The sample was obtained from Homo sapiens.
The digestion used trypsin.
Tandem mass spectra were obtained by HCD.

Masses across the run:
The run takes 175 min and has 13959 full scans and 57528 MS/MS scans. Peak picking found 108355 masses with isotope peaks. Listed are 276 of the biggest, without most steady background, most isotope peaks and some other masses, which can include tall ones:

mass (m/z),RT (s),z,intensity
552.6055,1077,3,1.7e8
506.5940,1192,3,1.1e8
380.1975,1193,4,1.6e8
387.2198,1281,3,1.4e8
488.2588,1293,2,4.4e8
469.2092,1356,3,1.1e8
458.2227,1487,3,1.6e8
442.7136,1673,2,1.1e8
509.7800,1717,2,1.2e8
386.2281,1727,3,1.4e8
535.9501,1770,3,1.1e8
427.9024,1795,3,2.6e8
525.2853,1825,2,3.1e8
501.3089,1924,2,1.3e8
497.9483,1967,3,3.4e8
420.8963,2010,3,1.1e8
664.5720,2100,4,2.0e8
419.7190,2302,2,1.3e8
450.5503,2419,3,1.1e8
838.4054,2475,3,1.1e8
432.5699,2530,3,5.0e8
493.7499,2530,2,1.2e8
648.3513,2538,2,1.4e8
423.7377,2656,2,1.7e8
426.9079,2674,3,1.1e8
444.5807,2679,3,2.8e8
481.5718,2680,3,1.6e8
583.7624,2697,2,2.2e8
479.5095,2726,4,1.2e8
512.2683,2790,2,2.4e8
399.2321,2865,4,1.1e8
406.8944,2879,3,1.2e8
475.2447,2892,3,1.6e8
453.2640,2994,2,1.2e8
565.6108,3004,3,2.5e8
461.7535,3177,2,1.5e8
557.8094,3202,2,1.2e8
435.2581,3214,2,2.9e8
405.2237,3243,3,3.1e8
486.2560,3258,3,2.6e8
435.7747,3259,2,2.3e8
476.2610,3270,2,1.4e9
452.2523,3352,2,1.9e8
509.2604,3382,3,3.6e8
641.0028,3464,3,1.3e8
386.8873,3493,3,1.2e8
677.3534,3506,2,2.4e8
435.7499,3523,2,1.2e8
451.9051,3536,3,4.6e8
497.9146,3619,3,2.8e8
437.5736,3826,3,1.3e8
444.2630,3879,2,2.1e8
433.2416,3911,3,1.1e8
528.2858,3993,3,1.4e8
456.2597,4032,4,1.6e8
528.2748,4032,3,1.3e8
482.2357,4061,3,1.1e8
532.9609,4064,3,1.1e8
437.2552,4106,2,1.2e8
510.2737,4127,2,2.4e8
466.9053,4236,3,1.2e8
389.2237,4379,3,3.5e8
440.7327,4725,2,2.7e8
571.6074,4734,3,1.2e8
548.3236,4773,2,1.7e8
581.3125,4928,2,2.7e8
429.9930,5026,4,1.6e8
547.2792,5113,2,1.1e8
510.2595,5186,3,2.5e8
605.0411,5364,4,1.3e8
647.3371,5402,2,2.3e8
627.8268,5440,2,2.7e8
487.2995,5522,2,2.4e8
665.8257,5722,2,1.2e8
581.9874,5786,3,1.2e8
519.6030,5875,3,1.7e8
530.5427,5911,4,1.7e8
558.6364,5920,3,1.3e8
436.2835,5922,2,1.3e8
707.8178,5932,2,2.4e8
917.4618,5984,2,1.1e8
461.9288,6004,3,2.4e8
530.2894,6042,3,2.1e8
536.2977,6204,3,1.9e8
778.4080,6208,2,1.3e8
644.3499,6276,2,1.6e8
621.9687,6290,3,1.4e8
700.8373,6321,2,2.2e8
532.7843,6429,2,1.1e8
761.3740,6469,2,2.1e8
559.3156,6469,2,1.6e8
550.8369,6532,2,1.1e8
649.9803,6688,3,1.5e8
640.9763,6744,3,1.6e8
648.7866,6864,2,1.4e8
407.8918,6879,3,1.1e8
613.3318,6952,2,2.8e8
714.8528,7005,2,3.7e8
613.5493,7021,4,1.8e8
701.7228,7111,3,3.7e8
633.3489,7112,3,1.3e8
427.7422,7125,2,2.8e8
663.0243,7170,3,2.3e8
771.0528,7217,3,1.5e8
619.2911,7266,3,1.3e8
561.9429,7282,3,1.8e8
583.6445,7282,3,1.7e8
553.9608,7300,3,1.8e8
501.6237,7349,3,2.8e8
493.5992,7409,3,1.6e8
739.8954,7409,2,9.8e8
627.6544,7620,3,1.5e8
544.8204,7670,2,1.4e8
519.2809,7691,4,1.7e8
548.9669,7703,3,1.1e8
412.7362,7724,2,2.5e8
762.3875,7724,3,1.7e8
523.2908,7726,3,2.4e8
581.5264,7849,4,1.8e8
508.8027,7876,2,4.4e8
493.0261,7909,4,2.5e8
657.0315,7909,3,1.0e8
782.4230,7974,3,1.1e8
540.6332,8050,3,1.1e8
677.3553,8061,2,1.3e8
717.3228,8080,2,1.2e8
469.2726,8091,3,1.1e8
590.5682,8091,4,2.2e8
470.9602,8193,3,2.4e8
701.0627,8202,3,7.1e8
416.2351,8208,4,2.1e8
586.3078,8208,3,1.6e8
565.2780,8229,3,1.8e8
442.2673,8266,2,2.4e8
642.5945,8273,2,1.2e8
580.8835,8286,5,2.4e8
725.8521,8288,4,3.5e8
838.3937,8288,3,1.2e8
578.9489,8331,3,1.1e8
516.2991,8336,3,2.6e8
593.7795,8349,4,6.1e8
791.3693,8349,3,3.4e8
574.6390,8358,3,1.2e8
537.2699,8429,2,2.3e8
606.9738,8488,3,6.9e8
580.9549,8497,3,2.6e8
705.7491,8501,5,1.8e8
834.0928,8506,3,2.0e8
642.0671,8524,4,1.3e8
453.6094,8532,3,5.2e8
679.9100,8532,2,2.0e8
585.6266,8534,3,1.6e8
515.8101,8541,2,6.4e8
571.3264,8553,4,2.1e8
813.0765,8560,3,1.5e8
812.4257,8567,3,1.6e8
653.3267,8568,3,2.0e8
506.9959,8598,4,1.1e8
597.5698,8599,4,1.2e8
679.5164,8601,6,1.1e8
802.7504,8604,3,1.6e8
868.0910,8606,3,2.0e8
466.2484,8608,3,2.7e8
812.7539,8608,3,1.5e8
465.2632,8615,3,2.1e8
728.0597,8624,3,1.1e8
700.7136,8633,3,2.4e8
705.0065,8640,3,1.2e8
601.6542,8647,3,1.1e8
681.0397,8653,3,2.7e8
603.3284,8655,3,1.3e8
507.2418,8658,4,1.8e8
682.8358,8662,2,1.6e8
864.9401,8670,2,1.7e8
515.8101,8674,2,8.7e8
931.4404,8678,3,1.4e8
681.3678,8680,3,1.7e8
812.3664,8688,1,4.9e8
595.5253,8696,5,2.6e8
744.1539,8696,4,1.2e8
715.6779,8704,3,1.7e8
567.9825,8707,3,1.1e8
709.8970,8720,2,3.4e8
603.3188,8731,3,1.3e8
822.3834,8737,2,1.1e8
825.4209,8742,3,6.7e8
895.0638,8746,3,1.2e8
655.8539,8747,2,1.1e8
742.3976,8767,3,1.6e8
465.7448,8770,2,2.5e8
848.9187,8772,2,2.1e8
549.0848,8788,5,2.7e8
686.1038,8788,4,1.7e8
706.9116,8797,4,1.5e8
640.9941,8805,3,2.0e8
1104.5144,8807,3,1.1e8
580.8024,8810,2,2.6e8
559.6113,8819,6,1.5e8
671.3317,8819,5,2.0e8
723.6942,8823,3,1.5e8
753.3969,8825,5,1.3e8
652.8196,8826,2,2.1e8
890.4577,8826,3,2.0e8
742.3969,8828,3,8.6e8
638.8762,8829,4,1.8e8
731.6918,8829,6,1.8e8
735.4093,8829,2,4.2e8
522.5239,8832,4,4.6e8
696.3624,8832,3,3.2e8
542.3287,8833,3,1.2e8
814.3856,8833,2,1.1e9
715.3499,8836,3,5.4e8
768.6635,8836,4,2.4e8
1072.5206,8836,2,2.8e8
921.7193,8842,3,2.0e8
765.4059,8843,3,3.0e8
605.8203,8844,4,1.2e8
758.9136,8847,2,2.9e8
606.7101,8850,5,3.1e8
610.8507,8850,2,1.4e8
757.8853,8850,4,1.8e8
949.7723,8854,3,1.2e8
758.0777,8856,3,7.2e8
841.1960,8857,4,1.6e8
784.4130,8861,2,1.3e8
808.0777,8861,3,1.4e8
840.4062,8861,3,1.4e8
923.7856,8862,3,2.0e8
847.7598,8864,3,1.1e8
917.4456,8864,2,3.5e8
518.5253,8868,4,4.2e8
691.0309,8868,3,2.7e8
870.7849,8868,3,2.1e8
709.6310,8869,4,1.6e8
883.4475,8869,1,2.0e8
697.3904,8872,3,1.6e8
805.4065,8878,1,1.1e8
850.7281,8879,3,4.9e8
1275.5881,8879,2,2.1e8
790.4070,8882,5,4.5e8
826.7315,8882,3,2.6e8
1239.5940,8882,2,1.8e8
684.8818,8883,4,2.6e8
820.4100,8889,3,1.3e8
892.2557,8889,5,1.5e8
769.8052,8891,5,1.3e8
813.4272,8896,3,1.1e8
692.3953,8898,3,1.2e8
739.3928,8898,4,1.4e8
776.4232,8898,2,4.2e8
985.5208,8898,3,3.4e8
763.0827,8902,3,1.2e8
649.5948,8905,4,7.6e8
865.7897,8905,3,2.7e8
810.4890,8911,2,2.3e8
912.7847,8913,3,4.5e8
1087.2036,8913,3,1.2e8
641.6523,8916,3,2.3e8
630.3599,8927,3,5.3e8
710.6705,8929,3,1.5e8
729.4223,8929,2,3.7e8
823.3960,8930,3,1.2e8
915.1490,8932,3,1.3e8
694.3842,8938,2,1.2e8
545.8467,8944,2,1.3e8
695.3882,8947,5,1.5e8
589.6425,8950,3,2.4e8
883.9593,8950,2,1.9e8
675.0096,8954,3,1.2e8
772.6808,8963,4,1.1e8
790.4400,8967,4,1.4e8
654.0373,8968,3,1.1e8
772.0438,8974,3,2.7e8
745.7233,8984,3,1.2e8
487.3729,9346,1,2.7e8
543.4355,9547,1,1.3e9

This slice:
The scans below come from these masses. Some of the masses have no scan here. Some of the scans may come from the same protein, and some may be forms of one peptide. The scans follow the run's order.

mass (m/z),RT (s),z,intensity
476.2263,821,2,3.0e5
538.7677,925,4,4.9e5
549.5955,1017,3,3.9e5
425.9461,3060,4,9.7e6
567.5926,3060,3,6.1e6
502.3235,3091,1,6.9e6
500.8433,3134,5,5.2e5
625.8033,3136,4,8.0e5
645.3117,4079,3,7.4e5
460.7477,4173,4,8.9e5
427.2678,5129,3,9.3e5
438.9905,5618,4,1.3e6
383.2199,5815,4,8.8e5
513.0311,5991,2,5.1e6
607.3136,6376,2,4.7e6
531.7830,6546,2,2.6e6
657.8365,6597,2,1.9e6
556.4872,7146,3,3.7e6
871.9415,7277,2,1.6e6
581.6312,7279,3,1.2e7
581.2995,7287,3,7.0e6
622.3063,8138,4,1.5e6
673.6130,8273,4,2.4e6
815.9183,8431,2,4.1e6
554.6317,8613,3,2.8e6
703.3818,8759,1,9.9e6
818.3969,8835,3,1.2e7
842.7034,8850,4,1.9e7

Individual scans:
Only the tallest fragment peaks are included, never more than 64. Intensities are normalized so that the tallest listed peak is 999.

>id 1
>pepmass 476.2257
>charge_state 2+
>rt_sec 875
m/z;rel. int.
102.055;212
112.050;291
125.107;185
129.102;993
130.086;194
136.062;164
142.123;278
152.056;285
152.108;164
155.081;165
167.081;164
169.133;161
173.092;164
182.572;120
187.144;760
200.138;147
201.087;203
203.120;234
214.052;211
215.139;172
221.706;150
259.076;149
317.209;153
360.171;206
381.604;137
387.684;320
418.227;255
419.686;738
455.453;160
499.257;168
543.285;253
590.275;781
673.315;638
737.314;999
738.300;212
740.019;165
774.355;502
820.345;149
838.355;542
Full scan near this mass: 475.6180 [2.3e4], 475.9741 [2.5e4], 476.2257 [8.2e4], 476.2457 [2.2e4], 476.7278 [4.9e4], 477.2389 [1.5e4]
Best candidate: TLEEQM(+15.99)GK [low, 60%]
Source protein: Small subunit processome component 20 homolog (UTP20, O75691), if the peptide is right
Peak labels: imm E = 102.055; y1-H2O = 129.102; y1-NH3 = 130.086; a2 = 187.144; b2 = 215.139; y6-CH4SO = 673.315; y6 = 737.314

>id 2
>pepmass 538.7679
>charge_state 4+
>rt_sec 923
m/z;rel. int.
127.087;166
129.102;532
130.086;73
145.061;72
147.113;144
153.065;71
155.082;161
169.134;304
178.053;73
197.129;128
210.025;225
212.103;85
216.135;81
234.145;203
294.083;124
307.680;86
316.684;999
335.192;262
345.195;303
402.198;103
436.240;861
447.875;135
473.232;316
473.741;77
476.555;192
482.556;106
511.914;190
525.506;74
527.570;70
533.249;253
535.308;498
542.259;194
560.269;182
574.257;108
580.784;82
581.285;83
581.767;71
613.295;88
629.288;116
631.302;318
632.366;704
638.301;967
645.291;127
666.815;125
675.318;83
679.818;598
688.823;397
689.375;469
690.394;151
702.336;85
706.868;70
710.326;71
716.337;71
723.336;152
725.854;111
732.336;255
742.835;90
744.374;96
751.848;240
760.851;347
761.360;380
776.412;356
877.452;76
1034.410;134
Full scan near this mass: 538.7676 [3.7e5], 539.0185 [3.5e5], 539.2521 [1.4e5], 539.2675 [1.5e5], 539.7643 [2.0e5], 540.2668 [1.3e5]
Best candidate: KGSEASAASRQSDTSGPVTTSK [very high, 99%]
Source protein: Huntingtin (HTT, P42858)
Peak labels: internal GP-CO = 127.087; y1-H2O = 129.102; y1-NH3 = 130.086; internal GS = 145.061; y1 = 147.113; internal GP = 155.082; internal PV-CO = 169.134; internal PV = 197.129; y2-H2O = 216.135; y2 = 234.145; y6-H2O++ = 307.680; y6++ = 316.684; y3 = 335.192; y7++ = 345.195; b4 = 402.198; y4 = 436.240; b5 = 473.232; y5 = 535.308; b6-H2O = 542.259; b6 = 560.269; b12++ = 580.784; b12++ M+1 = 581.285; b7-H2O = 613.295; b13-H2O++ = 629.288; b7 = 631.302; y6 = 632.366; b13++ = 638.301; y21+++ = 675.318; b14-H2O++ = 679.818; b14++ = 688.823; y7 = 689.375; b8 = 702.336; b15-H2O++ = 723.336; y14++ = 725.854; b15++ = 732.336; b16-H2O++ = 751.848; b16++ = 760.851; y8 = 776.412; y9 = 877.452

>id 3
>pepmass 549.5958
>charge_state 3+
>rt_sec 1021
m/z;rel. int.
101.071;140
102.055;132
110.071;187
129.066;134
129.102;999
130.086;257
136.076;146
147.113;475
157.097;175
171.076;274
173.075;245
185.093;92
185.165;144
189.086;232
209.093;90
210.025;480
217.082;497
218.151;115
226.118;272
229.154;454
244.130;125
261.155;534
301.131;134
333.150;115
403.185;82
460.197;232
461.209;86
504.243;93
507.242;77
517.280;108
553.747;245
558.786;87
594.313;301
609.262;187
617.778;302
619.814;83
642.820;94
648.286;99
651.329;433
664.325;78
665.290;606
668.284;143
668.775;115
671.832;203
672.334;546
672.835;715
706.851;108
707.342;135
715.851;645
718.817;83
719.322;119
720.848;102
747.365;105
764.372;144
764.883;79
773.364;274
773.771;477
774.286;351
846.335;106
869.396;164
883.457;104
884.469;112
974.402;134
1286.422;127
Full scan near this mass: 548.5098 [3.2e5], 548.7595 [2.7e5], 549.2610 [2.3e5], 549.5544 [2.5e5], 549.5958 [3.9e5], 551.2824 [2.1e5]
Best candidate: TDENGNRLGESANAAK [high, 90%]
Source protein: Sideroflexin-1 (SFXN1, Q9H9B4)
Peak labels: imm E = 102.055; y1-H2O = 129.102; y1-NH3 = 130.086; y1 = 147.113; a2 = 189.086; b2 = 217.082; y2 = 218.151; y12++ = 594.313; y13-NH3++ = 642.820; y13++ = 651.329; y7-H2O = 672.334; y14-H2O++ = 706.851; y14-NH3++ = 707.342; y14++ = 715.851; y8 = 747.365; y15-H2O++ = 764.372; y15++ = 773.364

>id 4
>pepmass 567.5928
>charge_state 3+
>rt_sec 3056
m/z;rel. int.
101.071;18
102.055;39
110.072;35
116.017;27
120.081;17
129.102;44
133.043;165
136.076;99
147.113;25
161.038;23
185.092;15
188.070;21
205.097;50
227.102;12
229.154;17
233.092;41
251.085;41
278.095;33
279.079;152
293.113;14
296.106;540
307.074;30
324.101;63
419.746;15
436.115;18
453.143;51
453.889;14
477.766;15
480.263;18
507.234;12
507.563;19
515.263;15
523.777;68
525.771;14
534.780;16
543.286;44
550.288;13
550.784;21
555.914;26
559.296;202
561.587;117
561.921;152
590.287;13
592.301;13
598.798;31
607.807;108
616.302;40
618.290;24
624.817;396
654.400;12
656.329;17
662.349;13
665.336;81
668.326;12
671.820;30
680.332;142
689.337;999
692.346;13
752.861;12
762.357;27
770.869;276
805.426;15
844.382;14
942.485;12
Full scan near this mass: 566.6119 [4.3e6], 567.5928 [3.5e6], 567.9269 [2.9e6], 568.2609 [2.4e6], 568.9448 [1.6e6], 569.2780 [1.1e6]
Best candidate: C(+57.02)YEMASHLRRSQY [very high, 99%]
Source protein: Profilin-1 (PFN1, P07737)
Peak labels: imm Q = 101.071; imm E = 102.055; imm H = 110.072; a1 = 133.043; imm Y = 136.076; y2-NH3 = 293.113; a2 = 296.106; b2 = 324.101; b3 = 453.143; y7++ = 480.263; y8-NH3++ = 515.263; y8++ = 523.777; y9-H2O++ = 550.288; y9-NH3++ = 550.784; y9++ = 559.296; precursor-H2O+++ = 561.587; precursor-NH3+++ = 561.921; y10-NH3++ = 616.302; y10++ = 624.817; y11-H2O++ = 680.332; y11++ = 689.337; y5-NH3 = 692.346; y12-NH3++ = 762.357; y12++ = 770.869; y6-NH3 = 805.426; y7-NH3 = 942.485

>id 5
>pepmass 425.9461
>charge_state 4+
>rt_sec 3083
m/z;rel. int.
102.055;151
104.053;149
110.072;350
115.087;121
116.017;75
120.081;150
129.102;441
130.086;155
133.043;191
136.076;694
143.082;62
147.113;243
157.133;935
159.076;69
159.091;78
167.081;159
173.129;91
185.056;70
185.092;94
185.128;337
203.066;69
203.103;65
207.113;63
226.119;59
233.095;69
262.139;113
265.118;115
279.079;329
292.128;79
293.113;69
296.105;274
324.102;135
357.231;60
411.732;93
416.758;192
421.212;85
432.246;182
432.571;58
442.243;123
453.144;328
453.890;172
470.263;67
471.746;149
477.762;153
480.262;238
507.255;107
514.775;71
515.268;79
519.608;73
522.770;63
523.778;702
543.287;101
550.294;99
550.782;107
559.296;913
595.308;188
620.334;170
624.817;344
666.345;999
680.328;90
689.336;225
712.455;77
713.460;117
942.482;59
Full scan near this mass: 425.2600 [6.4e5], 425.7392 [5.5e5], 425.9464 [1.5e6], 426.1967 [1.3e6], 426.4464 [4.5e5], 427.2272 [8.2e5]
The same neutral mass as scan 4, in a different charge state and at about the same time. The peaks in common include that scan's b2, b3, y7++, y8++, y9++, y10++ and y11++.
Best candidate: C(+57.02)YEMASHLRRSQY [very high, 99%]
Source protein: Profilin-1 (PFN1, P07737)
Peak labels: imm E = 102.055; imm M = 104.053; imm H = 110.072; a1 = 133.043; imm Y = 136.076; internal AS = 159.076; y2-H2O = 292.128; y2-NH3 = 293.113; a2 = 296.105; b2 = 324.102; y6++ = 411.732; b3 = 453.144; y7-NH3++ = 471.746; y7++ = 480.262; y8-H2O++ = 514.775; y8-NH3++ = 515.268; y8++ = 523.778; y9-H2O++ = 550.294; y9-NH3++ = 550.782; y9++ = 559.296; y10++ = 624.817; y11-H2O++ = 680.328; y11++ = 689.336; y7-NH3 = 942.482

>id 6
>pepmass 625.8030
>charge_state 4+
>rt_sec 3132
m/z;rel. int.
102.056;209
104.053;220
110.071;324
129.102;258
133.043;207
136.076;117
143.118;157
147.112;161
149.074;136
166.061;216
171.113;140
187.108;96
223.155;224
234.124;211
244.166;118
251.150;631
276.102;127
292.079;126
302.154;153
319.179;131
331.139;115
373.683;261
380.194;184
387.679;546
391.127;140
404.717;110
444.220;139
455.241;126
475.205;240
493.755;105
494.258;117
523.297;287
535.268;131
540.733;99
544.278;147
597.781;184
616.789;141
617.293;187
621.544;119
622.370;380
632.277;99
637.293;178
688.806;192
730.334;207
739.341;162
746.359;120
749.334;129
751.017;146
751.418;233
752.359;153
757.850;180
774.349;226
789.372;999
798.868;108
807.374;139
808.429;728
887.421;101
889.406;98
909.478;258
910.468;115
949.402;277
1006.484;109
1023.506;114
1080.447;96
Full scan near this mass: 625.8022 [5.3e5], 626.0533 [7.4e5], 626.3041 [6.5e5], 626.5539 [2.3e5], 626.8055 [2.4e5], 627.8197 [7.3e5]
Best candidate: LHEAEGHIVTC(+57.02)ETNTGEVYRGK [very high, 99%]
Source protein: Small nuclear ribonucleoprotein Sm D3 (SNRPD3, P62318)
Peak labels: imm E = 102.056; imm H = 110.071; y1-H2O = 129.102; imm C(cam) = 133.043; imm Y = 136.076; y1 = 147.112; y2-NH3 = 187.108; a2 = 223.155; b2 = 251.150; b3 = 380.194; b7++ = 387.679; internal TC(+57.02)E = 391.127; y7++ = 404.717; b8++ = 444.220; y8++ = 455.241; b9++ = 493.755; b9++ M+1 = 494.258; y4 = 523.297; b10-H2O++ = 535.268; b10++ = 544.278; precursor-NH3++++ = 621.544; y5 = 622.370; b6 = 637.293; b12++ = 688.806; b13-H2O++ = 730.334; b13++ = 739.341; a7 = 746.359; y13-NH3++ = 749.334; y13++ = 757.850; b7 = 774.349; y14-NH3++ = 798.868; y14++ = 807.374; y7 = 808.429; y8 = 909.478; y9-NH3 = 1006.484

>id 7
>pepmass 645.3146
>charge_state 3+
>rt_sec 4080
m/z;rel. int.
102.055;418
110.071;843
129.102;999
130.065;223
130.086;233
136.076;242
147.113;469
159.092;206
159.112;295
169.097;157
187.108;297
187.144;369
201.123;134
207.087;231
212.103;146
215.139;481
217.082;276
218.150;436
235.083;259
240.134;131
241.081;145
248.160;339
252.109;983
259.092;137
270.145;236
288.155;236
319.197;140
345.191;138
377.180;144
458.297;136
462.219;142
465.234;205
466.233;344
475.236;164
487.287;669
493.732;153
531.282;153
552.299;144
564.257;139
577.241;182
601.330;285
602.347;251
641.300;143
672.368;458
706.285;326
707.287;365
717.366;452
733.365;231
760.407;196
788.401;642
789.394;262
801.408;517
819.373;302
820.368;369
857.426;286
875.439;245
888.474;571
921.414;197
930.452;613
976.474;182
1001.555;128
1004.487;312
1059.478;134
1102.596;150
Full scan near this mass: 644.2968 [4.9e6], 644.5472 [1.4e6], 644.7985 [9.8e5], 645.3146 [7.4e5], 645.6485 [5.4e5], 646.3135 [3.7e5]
Best candidate: SLRSSWASEEEANPAATK [very high, 99%]
Source protein: Huntingtin (HTT, P42858)
Peak labels: imm E = 102.055; y1-H2O = 129.102; y1-NH3 = 130.086; y1 = 147.113; imm W = 159.092; y4-NH3++ = 187.108; b2 = 201.123; internal PAA = 240.134; y2 = 248.160; y3 = 319.197; y5 = 487.287; b9-H2O++ = 493.732; y6 = 601.330; y7 = 672.368; b6 = 717.366; a7 = 760.407; b7 = 788.401; y8 = 801.408; b8-H2O = 857.426; b8 = 875.439; y9 = 930.452; b9 = 1004.487

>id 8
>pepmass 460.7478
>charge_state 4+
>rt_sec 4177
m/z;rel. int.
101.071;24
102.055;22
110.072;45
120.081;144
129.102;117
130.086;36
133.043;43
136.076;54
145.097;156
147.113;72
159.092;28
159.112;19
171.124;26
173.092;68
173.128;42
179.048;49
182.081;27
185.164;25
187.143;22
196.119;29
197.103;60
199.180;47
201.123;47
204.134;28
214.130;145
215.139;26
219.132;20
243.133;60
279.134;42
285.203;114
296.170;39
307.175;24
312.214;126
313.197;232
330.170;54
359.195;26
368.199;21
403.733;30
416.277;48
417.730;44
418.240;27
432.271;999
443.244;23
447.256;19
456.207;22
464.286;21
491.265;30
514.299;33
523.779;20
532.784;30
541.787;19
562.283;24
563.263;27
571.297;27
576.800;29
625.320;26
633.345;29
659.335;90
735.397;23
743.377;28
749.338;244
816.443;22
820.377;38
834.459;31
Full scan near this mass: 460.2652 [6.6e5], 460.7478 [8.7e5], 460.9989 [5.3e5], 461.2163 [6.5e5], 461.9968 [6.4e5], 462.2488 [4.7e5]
Best candidate: EGHRVVGVFTVPDKDGK [very high, 99%]
Source protein: Mitochondrial 10-formyltetrahydrofolate dehydrogenase (ALDH1L2, Q3SY69)
Peak labels: a1 = 102.055; imm H = 110.072; imm F = 120.081; y1-H2O = 129.102; y1-NH3 = 130.086; y1 = 147.113; y2 = 204.134; y6++ = 330.170; b7-H2O++ = 359.195; b7++ = 368.199; b8++ = 417.730; y4 = 447.256; b9++ = 491.265; b10-H2O++ = 532.784; b10++ = 541.787; y5 = 562.283; y6 = 659.335; b7 = 735.397; b8-H2O = 816.443; b8 = 834.459

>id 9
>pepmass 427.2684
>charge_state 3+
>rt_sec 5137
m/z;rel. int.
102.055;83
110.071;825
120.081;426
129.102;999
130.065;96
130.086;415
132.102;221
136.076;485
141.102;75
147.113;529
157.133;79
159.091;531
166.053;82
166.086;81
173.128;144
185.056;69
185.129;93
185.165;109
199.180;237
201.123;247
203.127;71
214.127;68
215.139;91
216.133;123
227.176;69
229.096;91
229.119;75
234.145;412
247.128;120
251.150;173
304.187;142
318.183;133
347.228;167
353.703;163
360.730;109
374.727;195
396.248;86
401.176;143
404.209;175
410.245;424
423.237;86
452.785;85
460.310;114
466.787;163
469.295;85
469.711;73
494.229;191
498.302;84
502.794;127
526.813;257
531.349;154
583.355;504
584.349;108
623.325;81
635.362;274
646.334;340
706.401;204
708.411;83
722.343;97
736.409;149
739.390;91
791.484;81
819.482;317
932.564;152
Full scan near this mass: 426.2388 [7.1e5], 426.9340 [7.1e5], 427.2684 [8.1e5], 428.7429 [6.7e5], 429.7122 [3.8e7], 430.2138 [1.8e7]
Best candidate: ILDRHLAILSK as its M+1 isotope [very high, 99%]
Source protein: Thioredoxin domain-containing protein 9 (TXNDC9, O14530)
Peak labels: imm H = 110.071; y1-H2O = 129.102; y1-NH3 = 130.086; y1 = 147.113; internal LA-CO = 157.133; internal LS-CO = 173.128; internal LA = 185.129; a2 = 199.180; internal LS = 201.123; y2-H2O = 216.133; b2 = 227.176; internal LD = 229.119; y2 = 234.145; internal HL = 251.150; b5++ = 318.183; y3 = 347.228; b6++ = 374.727; b7++ = 410.245; y4 = 460.310; b8++ = 466.787; y8++ = 469.295; b4 = 498.302; y9++ = 526.813; y5 = 531.349; y10++ = 583.355; b5 = 635.362; a7 = 791.484; b7 = 819.482; b8 = 932.564

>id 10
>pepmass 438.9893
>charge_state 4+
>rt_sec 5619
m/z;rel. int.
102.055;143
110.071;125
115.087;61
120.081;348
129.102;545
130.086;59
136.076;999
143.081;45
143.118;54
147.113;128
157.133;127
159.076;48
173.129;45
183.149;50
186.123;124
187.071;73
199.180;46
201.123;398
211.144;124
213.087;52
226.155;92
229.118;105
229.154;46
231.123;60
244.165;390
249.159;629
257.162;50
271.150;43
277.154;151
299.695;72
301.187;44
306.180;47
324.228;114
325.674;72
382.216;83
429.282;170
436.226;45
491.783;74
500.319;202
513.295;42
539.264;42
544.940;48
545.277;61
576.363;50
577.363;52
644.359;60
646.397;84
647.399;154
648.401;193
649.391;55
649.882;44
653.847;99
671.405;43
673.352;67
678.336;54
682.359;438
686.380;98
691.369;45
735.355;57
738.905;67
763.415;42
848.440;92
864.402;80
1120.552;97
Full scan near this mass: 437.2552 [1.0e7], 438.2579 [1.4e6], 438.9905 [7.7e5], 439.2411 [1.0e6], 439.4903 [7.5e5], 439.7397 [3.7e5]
Best candidate: LYLGPRYGFGEAGKPK [very high, 99%]
Source protein: Peptidyl-prolyl cis-trans isomerase FKBP5 (FKBP5, Q13451)
Peak labels: imm E = 102.055; imm F = 120.081; y1-H2O = 129.102; y1-NH3 = 130.086; imm Y = 136.076; y1 = 147.113; internal GE-CO = 159.076; internal GK = 186.123; internal GE = 187.071; y2-H2O = 226.155; y2 = 244.165; a2 = 249.159; internal AGK = 257.162; b2 = 277.154; y6-H2O++ = 306.180; y4 = 429.282; y5 = 500.319; y12++ = 653.847; y13-H2O++ = 673.352; internal PRYGFG = 678.336; y13++ = 682.359; y7 = 686.380; y14++ = 738.905

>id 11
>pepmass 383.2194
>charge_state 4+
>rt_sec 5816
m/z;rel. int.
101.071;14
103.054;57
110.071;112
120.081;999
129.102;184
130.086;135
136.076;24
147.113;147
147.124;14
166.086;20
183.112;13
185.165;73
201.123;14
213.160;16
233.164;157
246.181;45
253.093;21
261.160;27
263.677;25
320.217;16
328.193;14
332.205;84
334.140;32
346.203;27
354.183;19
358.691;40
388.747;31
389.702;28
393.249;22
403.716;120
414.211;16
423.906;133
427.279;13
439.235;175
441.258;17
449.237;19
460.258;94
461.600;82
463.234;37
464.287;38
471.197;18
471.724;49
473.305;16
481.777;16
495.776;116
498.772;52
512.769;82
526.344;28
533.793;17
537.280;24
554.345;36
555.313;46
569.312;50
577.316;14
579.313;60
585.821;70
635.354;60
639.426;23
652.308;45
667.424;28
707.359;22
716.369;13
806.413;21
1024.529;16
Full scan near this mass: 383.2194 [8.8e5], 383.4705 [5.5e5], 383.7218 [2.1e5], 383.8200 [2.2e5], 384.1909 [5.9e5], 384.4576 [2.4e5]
Best candidate: FLVQRGIHDAFVK [very high, 99%]
Source protein: Succinate-semialdehyde dehydrogenase, mitochondrial (ALDH5A1, P51649)
Peak labels: imm Q = 101.071; imm H = 110.071; imm F = 120.081; y1-H2O = 129.102; y1-NH3 = 130.086; y1 = 147.113; internal LV-CO = 185.165; internal LV = 213.160; a2 = 233.164; y2 = 246.181; internal HD = 253.093; b2 = 261.160; internal DAF = 334.140; y6++ = 358.691; y3 = 393.249; y11+++ = 423.906; internal VQRG = 441.258; y12+++ = 461.600; y4 = 464.287; internal HDAF = 471.197; b9++ = 533.793; b10++ = 569.312; y5 = 579.313; y10++ = 585.821; y11++ = 635.354; y6 = 716.369

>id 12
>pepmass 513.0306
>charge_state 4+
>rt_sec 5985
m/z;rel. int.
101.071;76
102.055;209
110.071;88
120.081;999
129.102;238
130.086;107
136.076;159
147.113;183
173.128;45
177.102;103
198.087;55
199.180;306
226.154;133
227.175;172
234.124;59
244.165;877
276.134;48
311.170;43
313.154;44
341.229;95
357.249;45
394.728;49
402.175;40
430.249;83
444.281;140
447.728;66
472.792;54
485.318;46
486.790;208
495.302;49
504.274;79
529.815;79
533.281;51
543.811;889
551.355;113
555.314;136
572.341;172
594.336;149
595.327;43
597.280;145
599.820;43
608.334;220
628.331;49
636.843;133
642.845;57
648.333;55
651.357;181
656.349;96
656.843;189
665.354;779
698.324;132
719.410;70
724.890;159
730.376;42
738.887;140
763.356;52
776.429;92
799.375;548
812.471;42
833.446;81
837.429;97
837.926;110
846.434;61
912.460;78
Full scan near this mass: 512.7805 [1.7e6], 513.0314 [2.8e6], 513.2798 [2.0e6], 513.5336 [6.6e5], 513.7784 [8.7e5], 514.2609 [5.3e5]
Best candidate: RIAYGARALNEGGFQSIPK as its M+1 isotope [very high, 99%]
Source protein: Electron transfer flavoprotein-ubiquinone oxidoreductase, mitochondrial (ETFDH, Q16134)
Peak labels: imm Q = 101.071; imm E = 102.055; imm F = 120.081; y1-H2O = 129.102; y1-NH3 = 130.086; imm Y = 136.076; y1 = 147.113; y2-H2O = 226.154; y2 = 244.165; internal FQ = 276.134; b3 = 341.229; y3 = 357.249; b7++ = 394.728; b8++ = 430.249; y4 = 444.281; b9++ = 486.790; b10++ = 543.811; y5-NH3 = 555.314; y5 = 572.341; b11-NH3++ = 599.820; b11++ = 608.334; b12-NH3++ = 628.331; b12++ = 636.843; b13-H2O++ = 656.349; b13-NH3++ = 656.843; b13++ = 665.354; y6 = 719.410; b14-NH3++ = 730.376; b14++ = 738.887; y7 = 776.429; y8 = 833.446; b16-H2O++ = 837.429; b16-NH3++ = 837.926; b16++ = 846.434

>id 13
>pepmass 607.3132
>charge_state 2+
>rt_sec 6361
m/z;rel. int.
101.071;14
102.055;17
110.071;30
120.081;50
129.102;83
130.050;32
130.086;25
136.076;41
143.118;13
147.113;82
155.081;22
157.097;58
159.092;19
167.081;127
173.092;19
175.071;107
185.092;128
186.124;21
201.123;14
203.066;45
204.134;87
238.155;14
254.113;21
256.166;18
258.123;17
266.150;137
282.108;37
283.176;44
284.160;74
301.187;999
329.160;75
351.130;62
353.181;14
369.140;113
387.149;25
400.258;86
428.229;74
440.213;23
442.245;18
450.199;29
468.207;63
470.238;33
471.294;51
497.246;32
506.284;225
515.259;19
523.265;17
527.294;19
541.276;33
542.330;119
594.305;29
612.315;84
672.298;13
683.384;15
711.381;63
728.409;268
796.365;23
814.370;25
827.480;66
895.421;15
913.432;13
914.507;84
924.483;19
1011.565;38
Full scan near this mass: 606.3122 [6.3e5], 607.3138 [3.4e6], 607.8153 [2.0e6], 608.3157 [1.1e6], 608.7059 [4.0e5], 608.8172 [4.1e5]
Best candidate: DSPSVWAAVPGK [very high, 99%]
Source protein: Profilin-1 (PFN1, P07737)
Peak labels: y1-H2O = 129.102; y1-NH3 = 130.086; y1 = 147.113; internal PG = 155.081; internal SP-CO = 157.097; imm W = 159.092; internal SP-H2O = 167.081; a2 = 175.071; internal SP = 185.092; y2-H2O = 186.124; b2 = 203.066; y2 = 204.134; internal WA = 258.123; b3-H2O = 282.108; y3-H2O = 283.176; y3-NH3 = 284.160; y3 = 301.187; internal WAA = 329.160; b4-H2O = 369.140; b4 = 387.149; y4 = 400.258; internal VWAA = 428.229; b5-H2O = 468.207; internal PSVW = 470.238; y5 = 471.294; y10++ = 506.284; internal PSVWA = 541.276; y6 = 542.330; internal PSVWAA = 612.315; b6 = 672.298; y7-NH3 = 711.381; y7 = 728.409; b8-H2O = 796.365; b8 = 814.370; y8 = 827.480; b9-H2O = 895.421; b9 = 913.432; y9 = 914.507; y10 = 1011.565

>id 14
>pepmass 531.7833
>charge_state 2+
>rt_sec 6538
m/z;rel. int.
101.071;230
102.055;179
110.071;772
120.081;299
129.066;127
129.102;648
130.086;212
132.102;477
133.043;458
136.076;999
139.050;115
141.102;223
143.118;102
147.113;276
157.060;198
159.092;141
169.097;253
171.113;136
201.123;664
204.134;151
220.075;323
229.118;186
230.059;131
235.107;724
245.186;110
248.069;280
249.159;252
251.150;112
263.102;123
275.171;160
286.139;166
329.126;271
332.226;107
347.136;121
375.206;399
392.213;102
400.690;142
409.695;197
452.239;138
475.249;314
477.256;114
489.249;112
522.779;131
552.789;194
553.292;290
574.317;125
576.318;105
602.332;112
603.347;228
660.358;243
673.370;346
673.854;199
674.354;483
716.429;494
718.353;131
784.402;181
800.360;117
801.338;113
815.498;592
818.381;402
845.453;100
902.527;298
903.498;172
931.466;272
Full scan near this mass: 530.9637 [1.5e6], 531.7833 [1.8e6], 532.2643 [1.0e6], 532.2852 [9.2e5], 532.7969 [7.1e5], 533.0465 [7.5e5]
Best candidate: C(+57.02)SVIRDSLL [very high, 99%]
Source protein: Profilin-1 (PFN1, P07737)
Peak labels: y1 = 132.102; a1 = 133.043; a2 = 220.075; b2-H2O = 230.059; y2 = 245.186; b2 = 248.069; b3-H2O = 329.126; b3 = 347.136; b7-H2O++ = 400.690; b7++ = 409.695; precursor-H2O++ = 522.779; y5 = 603.347; y6 = 716.429; y7 = 815.498; b7 = 818.381; y8 = 902.527; b8 = 931.466

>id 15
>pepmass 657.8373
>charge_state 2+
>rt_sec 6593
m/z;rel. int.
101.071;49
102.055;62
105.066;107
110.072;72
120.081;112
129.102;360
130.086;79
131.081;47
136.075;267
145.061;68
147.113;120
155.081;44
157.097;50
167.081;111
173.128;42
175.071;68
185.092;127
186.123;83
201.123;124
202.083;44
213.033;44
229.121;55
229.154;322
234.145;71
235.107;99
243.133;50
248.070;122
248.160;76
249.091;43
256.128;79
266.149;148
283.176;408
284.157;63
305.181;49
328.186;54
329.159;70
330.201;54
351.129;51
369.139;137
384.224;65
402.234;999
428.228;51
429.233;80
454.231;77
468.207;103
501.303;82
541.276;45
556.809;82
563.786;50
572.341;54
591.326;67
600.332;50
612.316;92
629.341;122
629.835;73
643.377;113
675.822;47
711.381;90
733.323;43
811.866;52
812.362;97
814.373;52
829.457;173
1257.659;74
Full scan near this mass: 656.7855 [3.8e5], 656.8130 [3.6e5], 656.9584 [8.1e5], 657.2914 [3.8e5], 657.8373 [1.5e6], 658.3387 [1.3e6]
Relative to scan 13, the neutral mass is about 101.05 Da heavier. The peaks in common include scan 13's b8. Shifted by that mass: scan 13's y1 to 248.160 (y2 here), y2 to 305.181 (y3 here), y3 to 402.234 (y4 here), y4 to 501.303 (y5 here), y5 to 572.341 (y6 here).
Best candidate: DSPSVWAAVPGKT [very high, 99%]
Source protein: Profilin-1 (PFN1, P07737)
Peak labels: y1-H2O = 102.055; a2 = 175.071; y2 = 248.160; internal PGK = 283.176; y3 = 305.181; internal WAA = 329.159; b4-H2O = 369.139; y4-H2O = 384.224; y4 = 402.234; internal VWAA = 428.228; b5-H2O = 468.207; y5 = 501.303; internal PSVWA = 541.276; y11++ = 556.809; y6 = 572.341; y12-H2O++ = 591.326; internal PSVWAA = 612.316; y7 = 643.377; b8 = 814.373; y8 = 829.457

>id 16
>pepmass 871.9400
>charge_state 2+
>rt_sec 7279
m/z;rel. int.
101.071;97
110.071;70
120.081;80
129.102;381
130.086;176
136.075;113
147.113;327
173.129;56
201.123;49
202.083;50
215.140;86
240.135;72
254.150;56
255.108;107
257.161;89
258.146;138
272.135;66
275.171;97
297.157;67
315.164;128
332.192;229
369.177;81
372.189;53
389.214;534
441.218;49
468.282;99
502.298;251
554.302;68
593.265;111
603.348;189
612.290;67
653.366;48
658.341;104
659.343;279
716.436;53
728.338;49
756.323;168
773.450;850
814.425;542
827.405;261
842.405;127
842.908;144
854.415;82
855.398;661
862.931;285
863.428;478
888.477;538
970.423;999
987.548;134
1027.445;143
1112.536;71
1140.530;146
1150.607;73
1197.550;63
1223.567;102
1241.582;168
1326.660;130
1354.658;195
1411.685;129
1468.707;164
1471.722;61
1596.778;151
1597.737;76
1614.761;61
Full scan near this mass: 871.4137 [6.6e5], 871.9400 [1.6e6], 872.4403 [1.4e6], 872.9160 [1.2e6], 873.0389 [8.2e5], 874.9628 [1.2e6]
Best candidate: DRSSFYVN(+0.98)GLTLGGQK [very high, 99%]
Source protein: Profilin-1 (PFN1, P07737)
Peak labels: imm Q = 101.071; imm F = 120.081; y1-H2O = 129.102; y1-NH3 = 130.086; imm Y = 136.075; y1 = 147.113; internal LT = 215.140; b2-NH3 = 255.108; y2-H2O = 257.161; y2-NH3 = 258.146; b2 = 272.135; y2 = 275.171; y3-NH3 = 315.164; y3 = 332.192; y4-NH3 = 372.189; y4 = 389.214; y5 = 502.298; b5 = 593.265; y6 = 603.348; b11-H2O++ = 612.290; y7 = 716.436; a6 = 728.338; b6 = 756.323; y8 = 773.450; y15++ = 814.425; a7 = 827.405; b7 = 855.398; precursor-H2O++ = 862.931; precursor-NH3++ = 863.428; y9 = 888.477; b8 = 970.423; y10 = 987.548; b9 = 1027.445; a10 = 1112.536; b10 = 1140.530; y11 = 1150.607; b11-H2O = 1223.567; b11 = 1241.582; a12 = 1326.660; b12 = 1354.658; b13 = 1411.685; b14 = 1468.707; b15 = 1596.778

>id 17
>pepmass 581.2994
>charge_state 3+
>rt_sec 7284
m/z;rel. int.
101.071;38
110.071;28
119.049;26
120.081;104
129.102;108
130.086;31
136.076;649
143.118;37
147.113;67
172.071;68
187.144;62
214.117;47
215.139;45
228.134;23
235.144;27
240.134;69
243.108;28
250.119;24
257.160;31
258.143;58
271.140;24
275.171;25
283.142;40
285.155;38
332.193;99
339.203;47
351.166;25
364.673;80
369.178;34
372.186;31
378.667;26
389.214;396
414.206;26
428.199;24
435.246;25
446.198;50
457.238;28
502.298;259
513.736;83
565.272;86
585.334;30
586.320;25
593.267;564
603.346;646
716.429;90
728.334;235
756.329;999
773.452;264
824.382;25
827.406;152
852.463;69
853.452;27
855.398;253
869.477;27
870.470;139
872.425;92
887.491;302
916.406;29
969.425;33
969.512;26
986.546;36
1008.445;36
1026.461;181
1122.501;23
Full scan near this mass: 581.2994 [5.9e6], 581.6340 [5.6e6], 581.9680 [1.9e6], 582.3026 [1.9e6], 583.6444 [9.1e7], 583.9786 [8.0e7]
Compared with scan 16, this peptide measures about 0.99 Da lighter. Recurring here: that scan's y1, y2, y3, y4, y5, y6, y7 and y8. Shifted by that mass: scan 16's b9 to 1026.461, y9 to 887.491.
Best candidate: DRSSFYVNGLTLGGQK [very high, 99%]
Source protein: Profilin-1 (PFN1, P07737)
Peak labels: imm Q = 101.071; imm F = 120.081; y1-H2O = 129.102; y1-NH3 = 130.086; imm Y = 136.076; y1 = 147.113; internal NG = 172.071; internal LT-CO = 187.144; internal VN = 214.117; internal LT = 215.139; internal LGG = 228.134; internal GGQ = 243.108; y2-H2O = 257.160; y2-NH3 = 258.143; internal VNG = 271.140; y2 = 275.171; internal NGL = 285.155; y3 = 332.193; y4-NH3 = 372.186; b6++ = 378.667; y4 = 389.214; b7++ = 428.199; y9-H2O++ = 435.246; b4 = 446.198; y5 = 502.298; b9++ = 513.736; a5 = 565.272; y6-H2O = 585.334; y6-NH3 = 586.320; b5 = 593.267; y6 = 603.346; y7 = 716.429; a6 = 728.334; b6 = 756.329; y8 = 773.452; a7 = 827.406; b7 = 855.398; y9-H2O = 869.477; y9-NH3 = 870.470; y9 = 887.491; b9-H2O = 1008.445; b9 = 1026.461

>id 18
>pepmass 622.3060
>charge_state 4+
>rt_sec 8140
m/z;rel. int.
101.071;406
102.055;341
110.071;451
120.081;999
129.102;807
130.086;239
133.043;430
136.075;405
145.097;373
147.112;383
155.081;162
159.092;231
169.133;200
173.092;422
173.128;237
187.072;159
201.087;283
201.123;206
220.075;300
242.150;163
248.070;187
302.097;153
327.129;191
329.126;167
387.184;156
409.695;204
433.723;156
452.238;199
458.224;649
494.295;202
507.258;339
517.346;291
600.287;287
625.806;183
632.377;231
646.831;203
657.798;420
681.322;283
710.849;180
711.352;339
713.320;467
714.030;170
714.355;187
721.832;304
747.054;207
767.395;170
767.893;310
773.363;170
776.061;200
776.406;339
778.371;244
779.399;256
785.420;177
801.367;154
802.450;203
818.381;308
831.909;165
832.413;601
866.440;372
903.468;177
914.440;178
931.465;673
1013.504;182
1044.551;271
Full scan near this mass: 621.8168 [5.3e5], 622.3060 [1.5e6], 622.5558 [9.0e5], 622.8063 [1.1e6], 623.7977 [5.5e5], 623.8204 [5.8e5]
Relative to scan 14, this peptide measures about 1423.64 Da heavier. The peaks in common include scan 14's b2, b7, b7++ and b8.
Best candidate: C(+57.02)SVIRDSLLQDGEFSM(+15.99)DLRTK [very high, 99%]
Source protein: Profilin-1 (PFN1, P07737)
Peak labels: imm Q = 101.071; imm E = 102.055; imm F = 120.081; y1-H2O = 129.102; y1-NH3 = 130.086; a1 = 133.043; y1 = 147.112; internal SL-CO = 173.128; internal GE = 187.072; internal SL = 201.123; a2 = 220.075; internal LQ = 242.150; b2 = 248.070; internal DGE = 302.097; b3-H2O = 329.126; b7++ = 409.695; y7++ = 433.723; y8++ = 507.258; y4 = 517.346; y10++ = 600.287; y11-CH4SO++ = 625.806; y5 = 632.377; y11++ = 657.798; y12-NH3++ = 713.320; y18+++ = 714.030; y12++ = 721.832; y19+++ = 747.054; y20+++ = 776.061; y13++ = 778.371; b7 = 818.381; y7 = 866.440; a8 = 903.468; b8-NH3 = 914.440; b8 = 931.465; y8 = 1013.504; b9 = 1044.551

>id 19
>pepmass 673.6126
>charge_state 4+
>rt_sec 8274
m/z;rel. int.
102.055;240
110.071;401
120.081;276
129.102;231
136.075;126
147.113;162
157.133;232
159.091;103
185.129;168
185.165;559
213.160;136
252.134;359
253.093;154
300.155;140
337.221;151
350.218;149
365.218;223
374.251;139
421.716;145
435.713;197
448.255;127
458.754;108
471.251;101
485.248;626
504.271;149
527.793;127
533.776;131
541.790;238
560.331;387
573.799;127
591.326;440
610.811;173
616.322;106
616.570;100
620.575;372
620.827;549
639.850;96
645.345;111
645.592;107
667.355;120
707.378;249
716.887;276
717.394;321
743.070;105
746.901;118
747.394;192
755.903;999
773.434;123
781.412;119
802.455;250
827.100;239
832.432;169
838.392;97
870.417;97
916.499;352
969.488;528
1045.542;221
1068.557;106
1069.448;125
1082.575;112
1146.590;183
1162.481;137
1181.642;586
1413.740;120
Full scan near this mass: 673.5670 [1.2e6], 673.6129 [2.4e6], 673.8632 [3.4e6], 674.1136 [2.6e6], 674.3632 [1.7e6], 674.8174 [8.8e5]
Best candidate: IVHDYRQGIVPPGLTENELWRAK [very high, 99%]
Source protein: Sideroflexin-1 (SFXN1, Q9H9B4)
Peak labels: imm E = 102.055; imm H = 110.071; y1-H2O = 129.102; imm Y = 136.075; y1 = 147.113; imm W = 159.091; a2 = 185.165; b2 = 213.160; internal PPG = 252.134; internal HD = 253.093; b3 = 350.218; internal PPGL = 365.218; y3 = 374.251; y7++ = 458.754; b8++ = 485.248; y13+++ = 504.271; b9++ = 541.790; y4 = 560.331; y9++ = 573.799; b10++ = 591.326; y21++++ = 620.575; y21++++ M+1 = 620.827; b11++ = 639.850; y22++++ = 645.345; y22++++ M+1 = 645.592; y12++ = 707.378; b13++ = 716.887; b13++ M+1 = 717.394; y19+++ = 743.070; y13-H2O++ = 746.901; y13-NH3++ = 747.394; y13++ = 755.903; b14++ = 773.434; y20+++ = 781.412; y6 = 802.455; y21+++ = 827.100; y7 = 916.499; b8 = 969.488; y8 = 1045.542; b9 = 1082.575; y9 = 1146.590; b10 = 1181.642; y12 = 1413.740

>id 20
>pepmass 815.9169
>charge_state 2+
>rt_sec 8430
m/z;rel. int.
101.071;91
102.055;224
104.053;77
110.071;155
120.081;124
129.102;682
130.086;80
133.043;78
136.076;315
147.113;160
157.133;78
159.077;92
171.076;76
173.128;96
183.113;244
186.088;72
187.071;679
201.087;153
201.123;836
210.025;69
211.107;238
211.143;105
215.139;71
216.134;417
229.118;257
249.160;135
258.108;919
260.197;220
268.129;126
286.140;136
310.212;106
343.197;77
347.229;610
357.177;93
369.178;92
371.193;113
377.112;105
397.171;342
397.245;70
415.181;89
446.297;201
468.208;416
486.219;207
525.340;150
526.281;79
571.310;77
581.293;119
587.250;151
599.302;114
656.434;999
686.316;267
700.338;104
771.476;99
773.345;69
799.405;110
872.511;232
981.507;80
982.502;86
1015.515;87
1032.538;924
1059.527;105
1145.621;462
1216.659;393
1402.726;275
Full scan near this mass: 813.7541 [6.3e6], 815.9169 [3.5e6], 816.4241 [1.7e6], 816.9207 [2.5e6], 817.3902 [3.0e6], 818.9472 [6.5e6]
Best candidate: EVGEAIC(+57.02)TDPLVSKI [very high, 99%]
Source protein: Succinate-semialdehyde dehydrogenase, mitochondrial (ALDH5A1, P51649)
Peak labels: a1 = 102.055; imm C(cam) = 133.043; internal GE-CO = 159.077; internal GE = 187.071; internal EA = 201.087; a2 = 201.123; b2-H2O = 211.107; internal PL = 211.143; internal SK = 216.134; b2 = 229.118; internal GEA = 258.108; y2 = 260.197; b3-H2O = 268.129; b3 = 286.140; internal PLV = 310.212; y3 = 347.229; internal VGEA = 357.177; internal GEAI = 371.193; internal C(+57.02)TD = 377.112; b4-H2O = 397.171; internal PLVS = 397.245; b4 = 415.181; y4 = 446.297; b5-H2O = 468.208; b5 = 486.219; internal PLVSK = 525.340; a6 = 571.310; b6-H2O = 581.293; b6 = 599.302; y6 = 656.434; y8 = 872.511; y9-NH3 = 1015.515; y9 = 1032.538; y10 = 1145.621; y11 = 1216.659; y13 = 1402.726

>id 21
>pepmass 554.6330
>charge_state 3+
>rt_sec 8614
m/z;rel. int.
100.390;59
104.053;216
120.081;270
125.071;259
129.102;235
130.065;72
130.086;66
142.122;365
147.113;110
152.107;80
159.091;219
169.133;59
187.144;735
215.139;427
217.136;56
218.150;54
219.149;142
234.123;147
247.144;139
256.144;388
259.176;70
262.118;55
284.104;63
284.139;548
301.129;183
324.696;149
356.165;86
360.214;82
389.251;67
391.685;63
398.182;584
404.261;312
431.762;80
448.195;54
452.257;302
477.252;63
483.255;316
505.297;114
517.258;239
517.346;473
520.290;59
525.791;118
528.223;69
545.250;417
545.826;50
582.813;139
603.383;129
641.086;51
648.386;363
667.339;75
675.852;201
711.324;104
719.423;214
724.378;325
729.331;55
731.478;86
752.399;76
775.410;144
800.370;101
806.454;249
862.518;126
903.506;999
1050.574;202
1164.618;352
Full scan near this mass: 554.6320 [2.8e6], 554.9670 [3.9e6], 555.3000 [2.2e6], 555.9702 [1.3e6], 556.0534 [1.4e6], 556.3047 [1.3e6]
Best candidate: ITPWNFPSAMITRK [very high, 99%]
Source protein: Succinate-semialdehyde dehydrogenase, mitochondrial (ALDH5A1, P51649)
Peak labels: imm M = 104.053; imm F = 120.081; y1-H2O = 129.102; y1-NH3 = 130.086; y1 = 147.113; imm W = 159.091; a2 = 187.144; b2 = 215.139; internal NF-CO = 234.123; internal PW-CO = 256.144; y4++ = 259.176; internal NF = 262.118; internal PW = 284.139; internal WN = 301.129; y5++ = 324.696; y6++ = 360.214; internal PWN = 398.182; y3 = 404.261; internal WNF = 448.195; y8++ = 452.257; y12+++ = 483.255; y4 = 517.346; y9++ = 525.791; internal PWNF = 545.250; y10++ = 582.813; y5 = 648.386; y11-NH3++ = 667.339; y11++ = 675.852; y6 = 719.423; y12++ = 724.378; internal PWNFPS = 729.331; y7 = 806.454; y8 = 903.506; y9 = 1050.574; y10 = 1164.618

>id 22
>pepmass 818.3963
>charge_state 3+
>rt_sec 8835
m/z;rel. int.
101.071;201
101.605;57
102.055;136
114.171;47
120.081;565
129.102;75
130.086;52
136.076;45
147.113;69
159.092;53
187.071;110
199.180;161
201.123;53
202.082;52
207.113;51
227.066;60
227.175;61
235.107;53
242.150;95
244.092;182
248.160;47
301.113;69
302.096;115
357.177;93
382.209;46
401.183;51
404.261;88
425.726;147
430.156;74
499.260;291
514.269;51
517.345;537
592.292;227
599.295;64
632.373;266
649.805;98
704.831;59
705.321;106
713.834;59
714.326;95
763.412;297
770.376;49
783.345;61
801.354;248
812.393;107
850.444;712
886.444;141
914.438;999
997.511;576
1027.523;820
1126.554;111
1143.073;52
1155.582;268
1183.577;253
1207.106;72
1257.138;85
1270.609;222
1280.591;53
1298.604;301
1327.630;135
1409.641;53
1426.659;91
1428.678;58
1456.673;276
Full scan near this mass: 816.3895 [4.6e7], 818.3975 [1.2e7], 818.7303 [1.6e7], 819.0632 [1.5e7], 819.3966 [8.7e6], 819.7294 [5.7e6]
Relative to scan 18, this peptide measures about 33.03 Da lighter. The peaks in common include scan 18's y1, y4 and y5.
Best candidate: C(+39.99)SVIRDSLLQDGEFSMDLRTK [moderate, 70%]
Source protein: Profilin-1 (PFN1, P07737), if the peptide is right
Peak labels: imm Q = 101.071; imm E = 102.055; imm F = 120.081; y1-H2O = 129.102; y1-NH3 = 130.086; y1 = 147.113; internal GE = 187.071; internal LL-CO = 199.180; internal SL = 201.123; internal FS-CO = 207.113; internal LL = 227.175; internal FS = 235.107; internal LQ = 242.150; internal QD = 244.092; y2 = 248.160; internal QDG = 301.113; internal DGE = 302.096; internal LQD = 357.177; y6++ = 382.209; b7++ = 401.183; y3 = 404.261; y7++ = 425.726; internal QDGE = 430.156; y8++ = 499.260; b9++ = 514.269; y4 = 517.345; y10++ = 592.292; b5 = 599.295; y5 = 632.373; y11++ = 649.805; y12-H2O++ = 704.831; y12-NH3++ = 705.321; y12++ = 713.834; b6 = 714.326; y6 = 763.412; y13++ = 770.376; b7-H2O = 783.345; b7 = 801.354; precursor-H2O+++ = 812.393; y7 = 850.444; a8 = 886.444; b8 = 914.438; y8 = 997.511; b9 = 1027.523; y9 = 1126.554; b10 = 1155.582; y10 = 1183.577; b11 = 1270.609; y11-H2O = 1280.591; y11 = 1298.604; b12 = 1327.630; y12-NH3 = 1409.641; y12 = 1426.659; a13 = 1428.678; b13 = 1456.673

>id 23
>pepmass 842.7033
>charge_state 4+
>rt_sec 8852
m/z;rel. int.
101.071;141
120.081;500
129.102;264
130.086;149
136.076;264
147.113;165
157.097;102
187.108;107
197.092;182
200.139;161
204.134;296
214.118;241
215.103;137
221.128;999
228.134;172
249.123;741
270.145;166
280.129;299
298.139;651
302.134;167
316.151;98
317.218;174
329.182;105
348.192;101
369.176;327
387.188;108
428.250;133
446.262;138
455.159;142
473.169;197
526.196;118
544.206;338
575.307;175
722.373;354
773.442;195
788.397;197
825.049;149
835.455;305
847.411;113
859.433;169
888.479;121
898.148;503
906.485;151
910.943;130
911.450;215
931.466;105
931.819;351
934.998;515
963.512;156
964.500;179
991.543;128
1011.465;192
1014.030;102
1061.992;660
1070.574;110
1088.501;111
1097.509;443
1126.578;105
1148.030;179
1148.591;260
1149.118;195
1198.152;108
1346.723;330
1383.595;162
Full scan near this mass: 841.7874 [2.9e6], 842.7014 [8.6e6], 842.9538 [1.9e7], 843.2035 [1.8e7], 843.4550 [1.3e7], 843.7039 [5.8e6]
Best candidate: TFVNITPAEVGVLVGKDRSSFYVN(+0.98)GLTLGGQK [low, 40%]
Source protein: Profilin-1 (PFN1, P07737), if the peptide is right
Peak labels: imm Q = 101.071; imm F = 120.081; y1-H2O = 129.102; y1-NH3 = 130.086; imm Y = 136.076; y1 = 147.113; a2 = 221.128; internal LGG = 228.134; b2 = 249.123; internal TPA = 270.145; internal PAE-H2O = 280.129; internal PAE = 298.139; internal NIT = 329.182; b3 = 348.192; internal N(+0.98)GLT = 387.188; internal VNIT = 428.250; y9 = 888.479; y26+++ = 898.148; y18++ = 964.500; y19++ = 1014.030; y20++ = 1070.574; y23++ = 1198.152; y26++ = 1346.723

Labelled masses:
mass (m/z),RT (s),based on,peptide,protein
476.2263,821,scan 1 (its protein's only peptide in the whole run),TLEEQM(+15.99)GK (uncertain),"UTP20, if the peptide is right (rests on one peptide)"
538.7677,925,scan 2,KGSEASAASRQSDTSGPVTTSK,HTT
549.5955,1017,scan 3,TDENGNRLGESANAAK,SFXN1
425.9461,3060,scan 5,C(+57.02)YEMASHLRRSQY,PFN1
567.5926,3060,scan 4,C(+57.02)YEMASHLRRSQY,PFN1
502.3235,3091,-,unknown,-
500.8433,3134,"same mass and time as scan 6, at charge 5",LHEAEGHIVTC(+57.02)ETNTGEVYRGK,SNRPD3
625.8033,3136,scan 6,LHEAEGHIVTC(+57.02)ETNTGEVYRGK,SNRPD3
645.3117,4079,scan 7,SLRSSWASEEEANPAATK,HTT
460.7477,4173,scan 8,EGHRVVGVFTVPDKDGK,ALDH1L2
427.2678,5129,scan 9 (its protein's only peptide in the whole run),ILDRHLAILSK as its M+1 isotope,TXNDC9 (rests on one peptide)
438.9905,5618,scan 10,LYLGPRYGFGEAGKPK,FKBP5
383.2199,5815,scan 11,FLVQRGIHDAFVK,ALDH5A1
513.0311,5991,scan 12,RIAYGARALNEGGFQSIPK as its M+1 isotope,ETFDH
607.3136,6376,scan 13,DSPSVWAAVPGK,PFN1
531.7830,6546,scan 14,C(+57.02)SVIRDSLL,PFN1
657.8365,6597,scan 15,DSPSVWAAVPGKT,PFN1
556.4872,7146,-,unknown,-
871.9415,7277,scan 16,DRSSFYVN(+0.98)GLTLGGQK,PFN1
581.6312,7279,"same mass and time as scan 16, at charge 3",DRSSFYVN(+0.98)GLTLGGQK,PFN1
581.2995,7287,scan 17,DRSSFYVNGLTLGGQK,PFN1
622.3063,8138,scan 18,C(+57.02)SVIRDSLLQDGEFSM(+15.99)DLRTK,PFN1
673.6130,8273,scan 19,IVHDYRQGIVPPGLTENELWRAK,SFXN1
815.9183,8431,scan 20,EVGEAIC(+57.02)TDPLVSKI,ALDH5A1
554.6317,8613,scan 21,ITPWNFPSAMITRK,ALDH5A1
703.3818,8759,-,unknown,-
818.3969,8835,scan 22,C(+39.99)SVIRDSLLQDGEFSMDLRTK (uncertain),"PFN1, if the peptide is right"
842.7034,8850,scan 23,TFVNITPAEVGVLVGKDRSSFYVN(+0.98)GLTLGGQK (only a guess),"PFN1, if the peptide is right"

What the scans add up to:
- Scans 2 and 7: 2 peptides of Huntingtin (HTT, P42858). These scans cover residues 1104-1121 and 1202-1223 of its 3142 residues.
- Scans 3 and 19: 2 peptides of Sideroflexin-1 (SFXN1, Q9H9B4). These scans cover residues 50-72 and 208-223 of its 322 residues.
- Scans 4, 5, 13, 14, 15, 16, 17 and 18: 6 peptides of Profilin-1 (PFN1, P07737). These scans cover residues 27-39, 55-91 and 128-140 of its 140 residues. Scans 22 and 23 may belong here too.
- Scans 11, 20 and 21: 3 peptides of Succinate-semialdehyde dehydrogenase, mitochondrial (ALDH5A1, P51649). These scans cover residues 201-214, 266-280 and 346-358 of its 535 residues.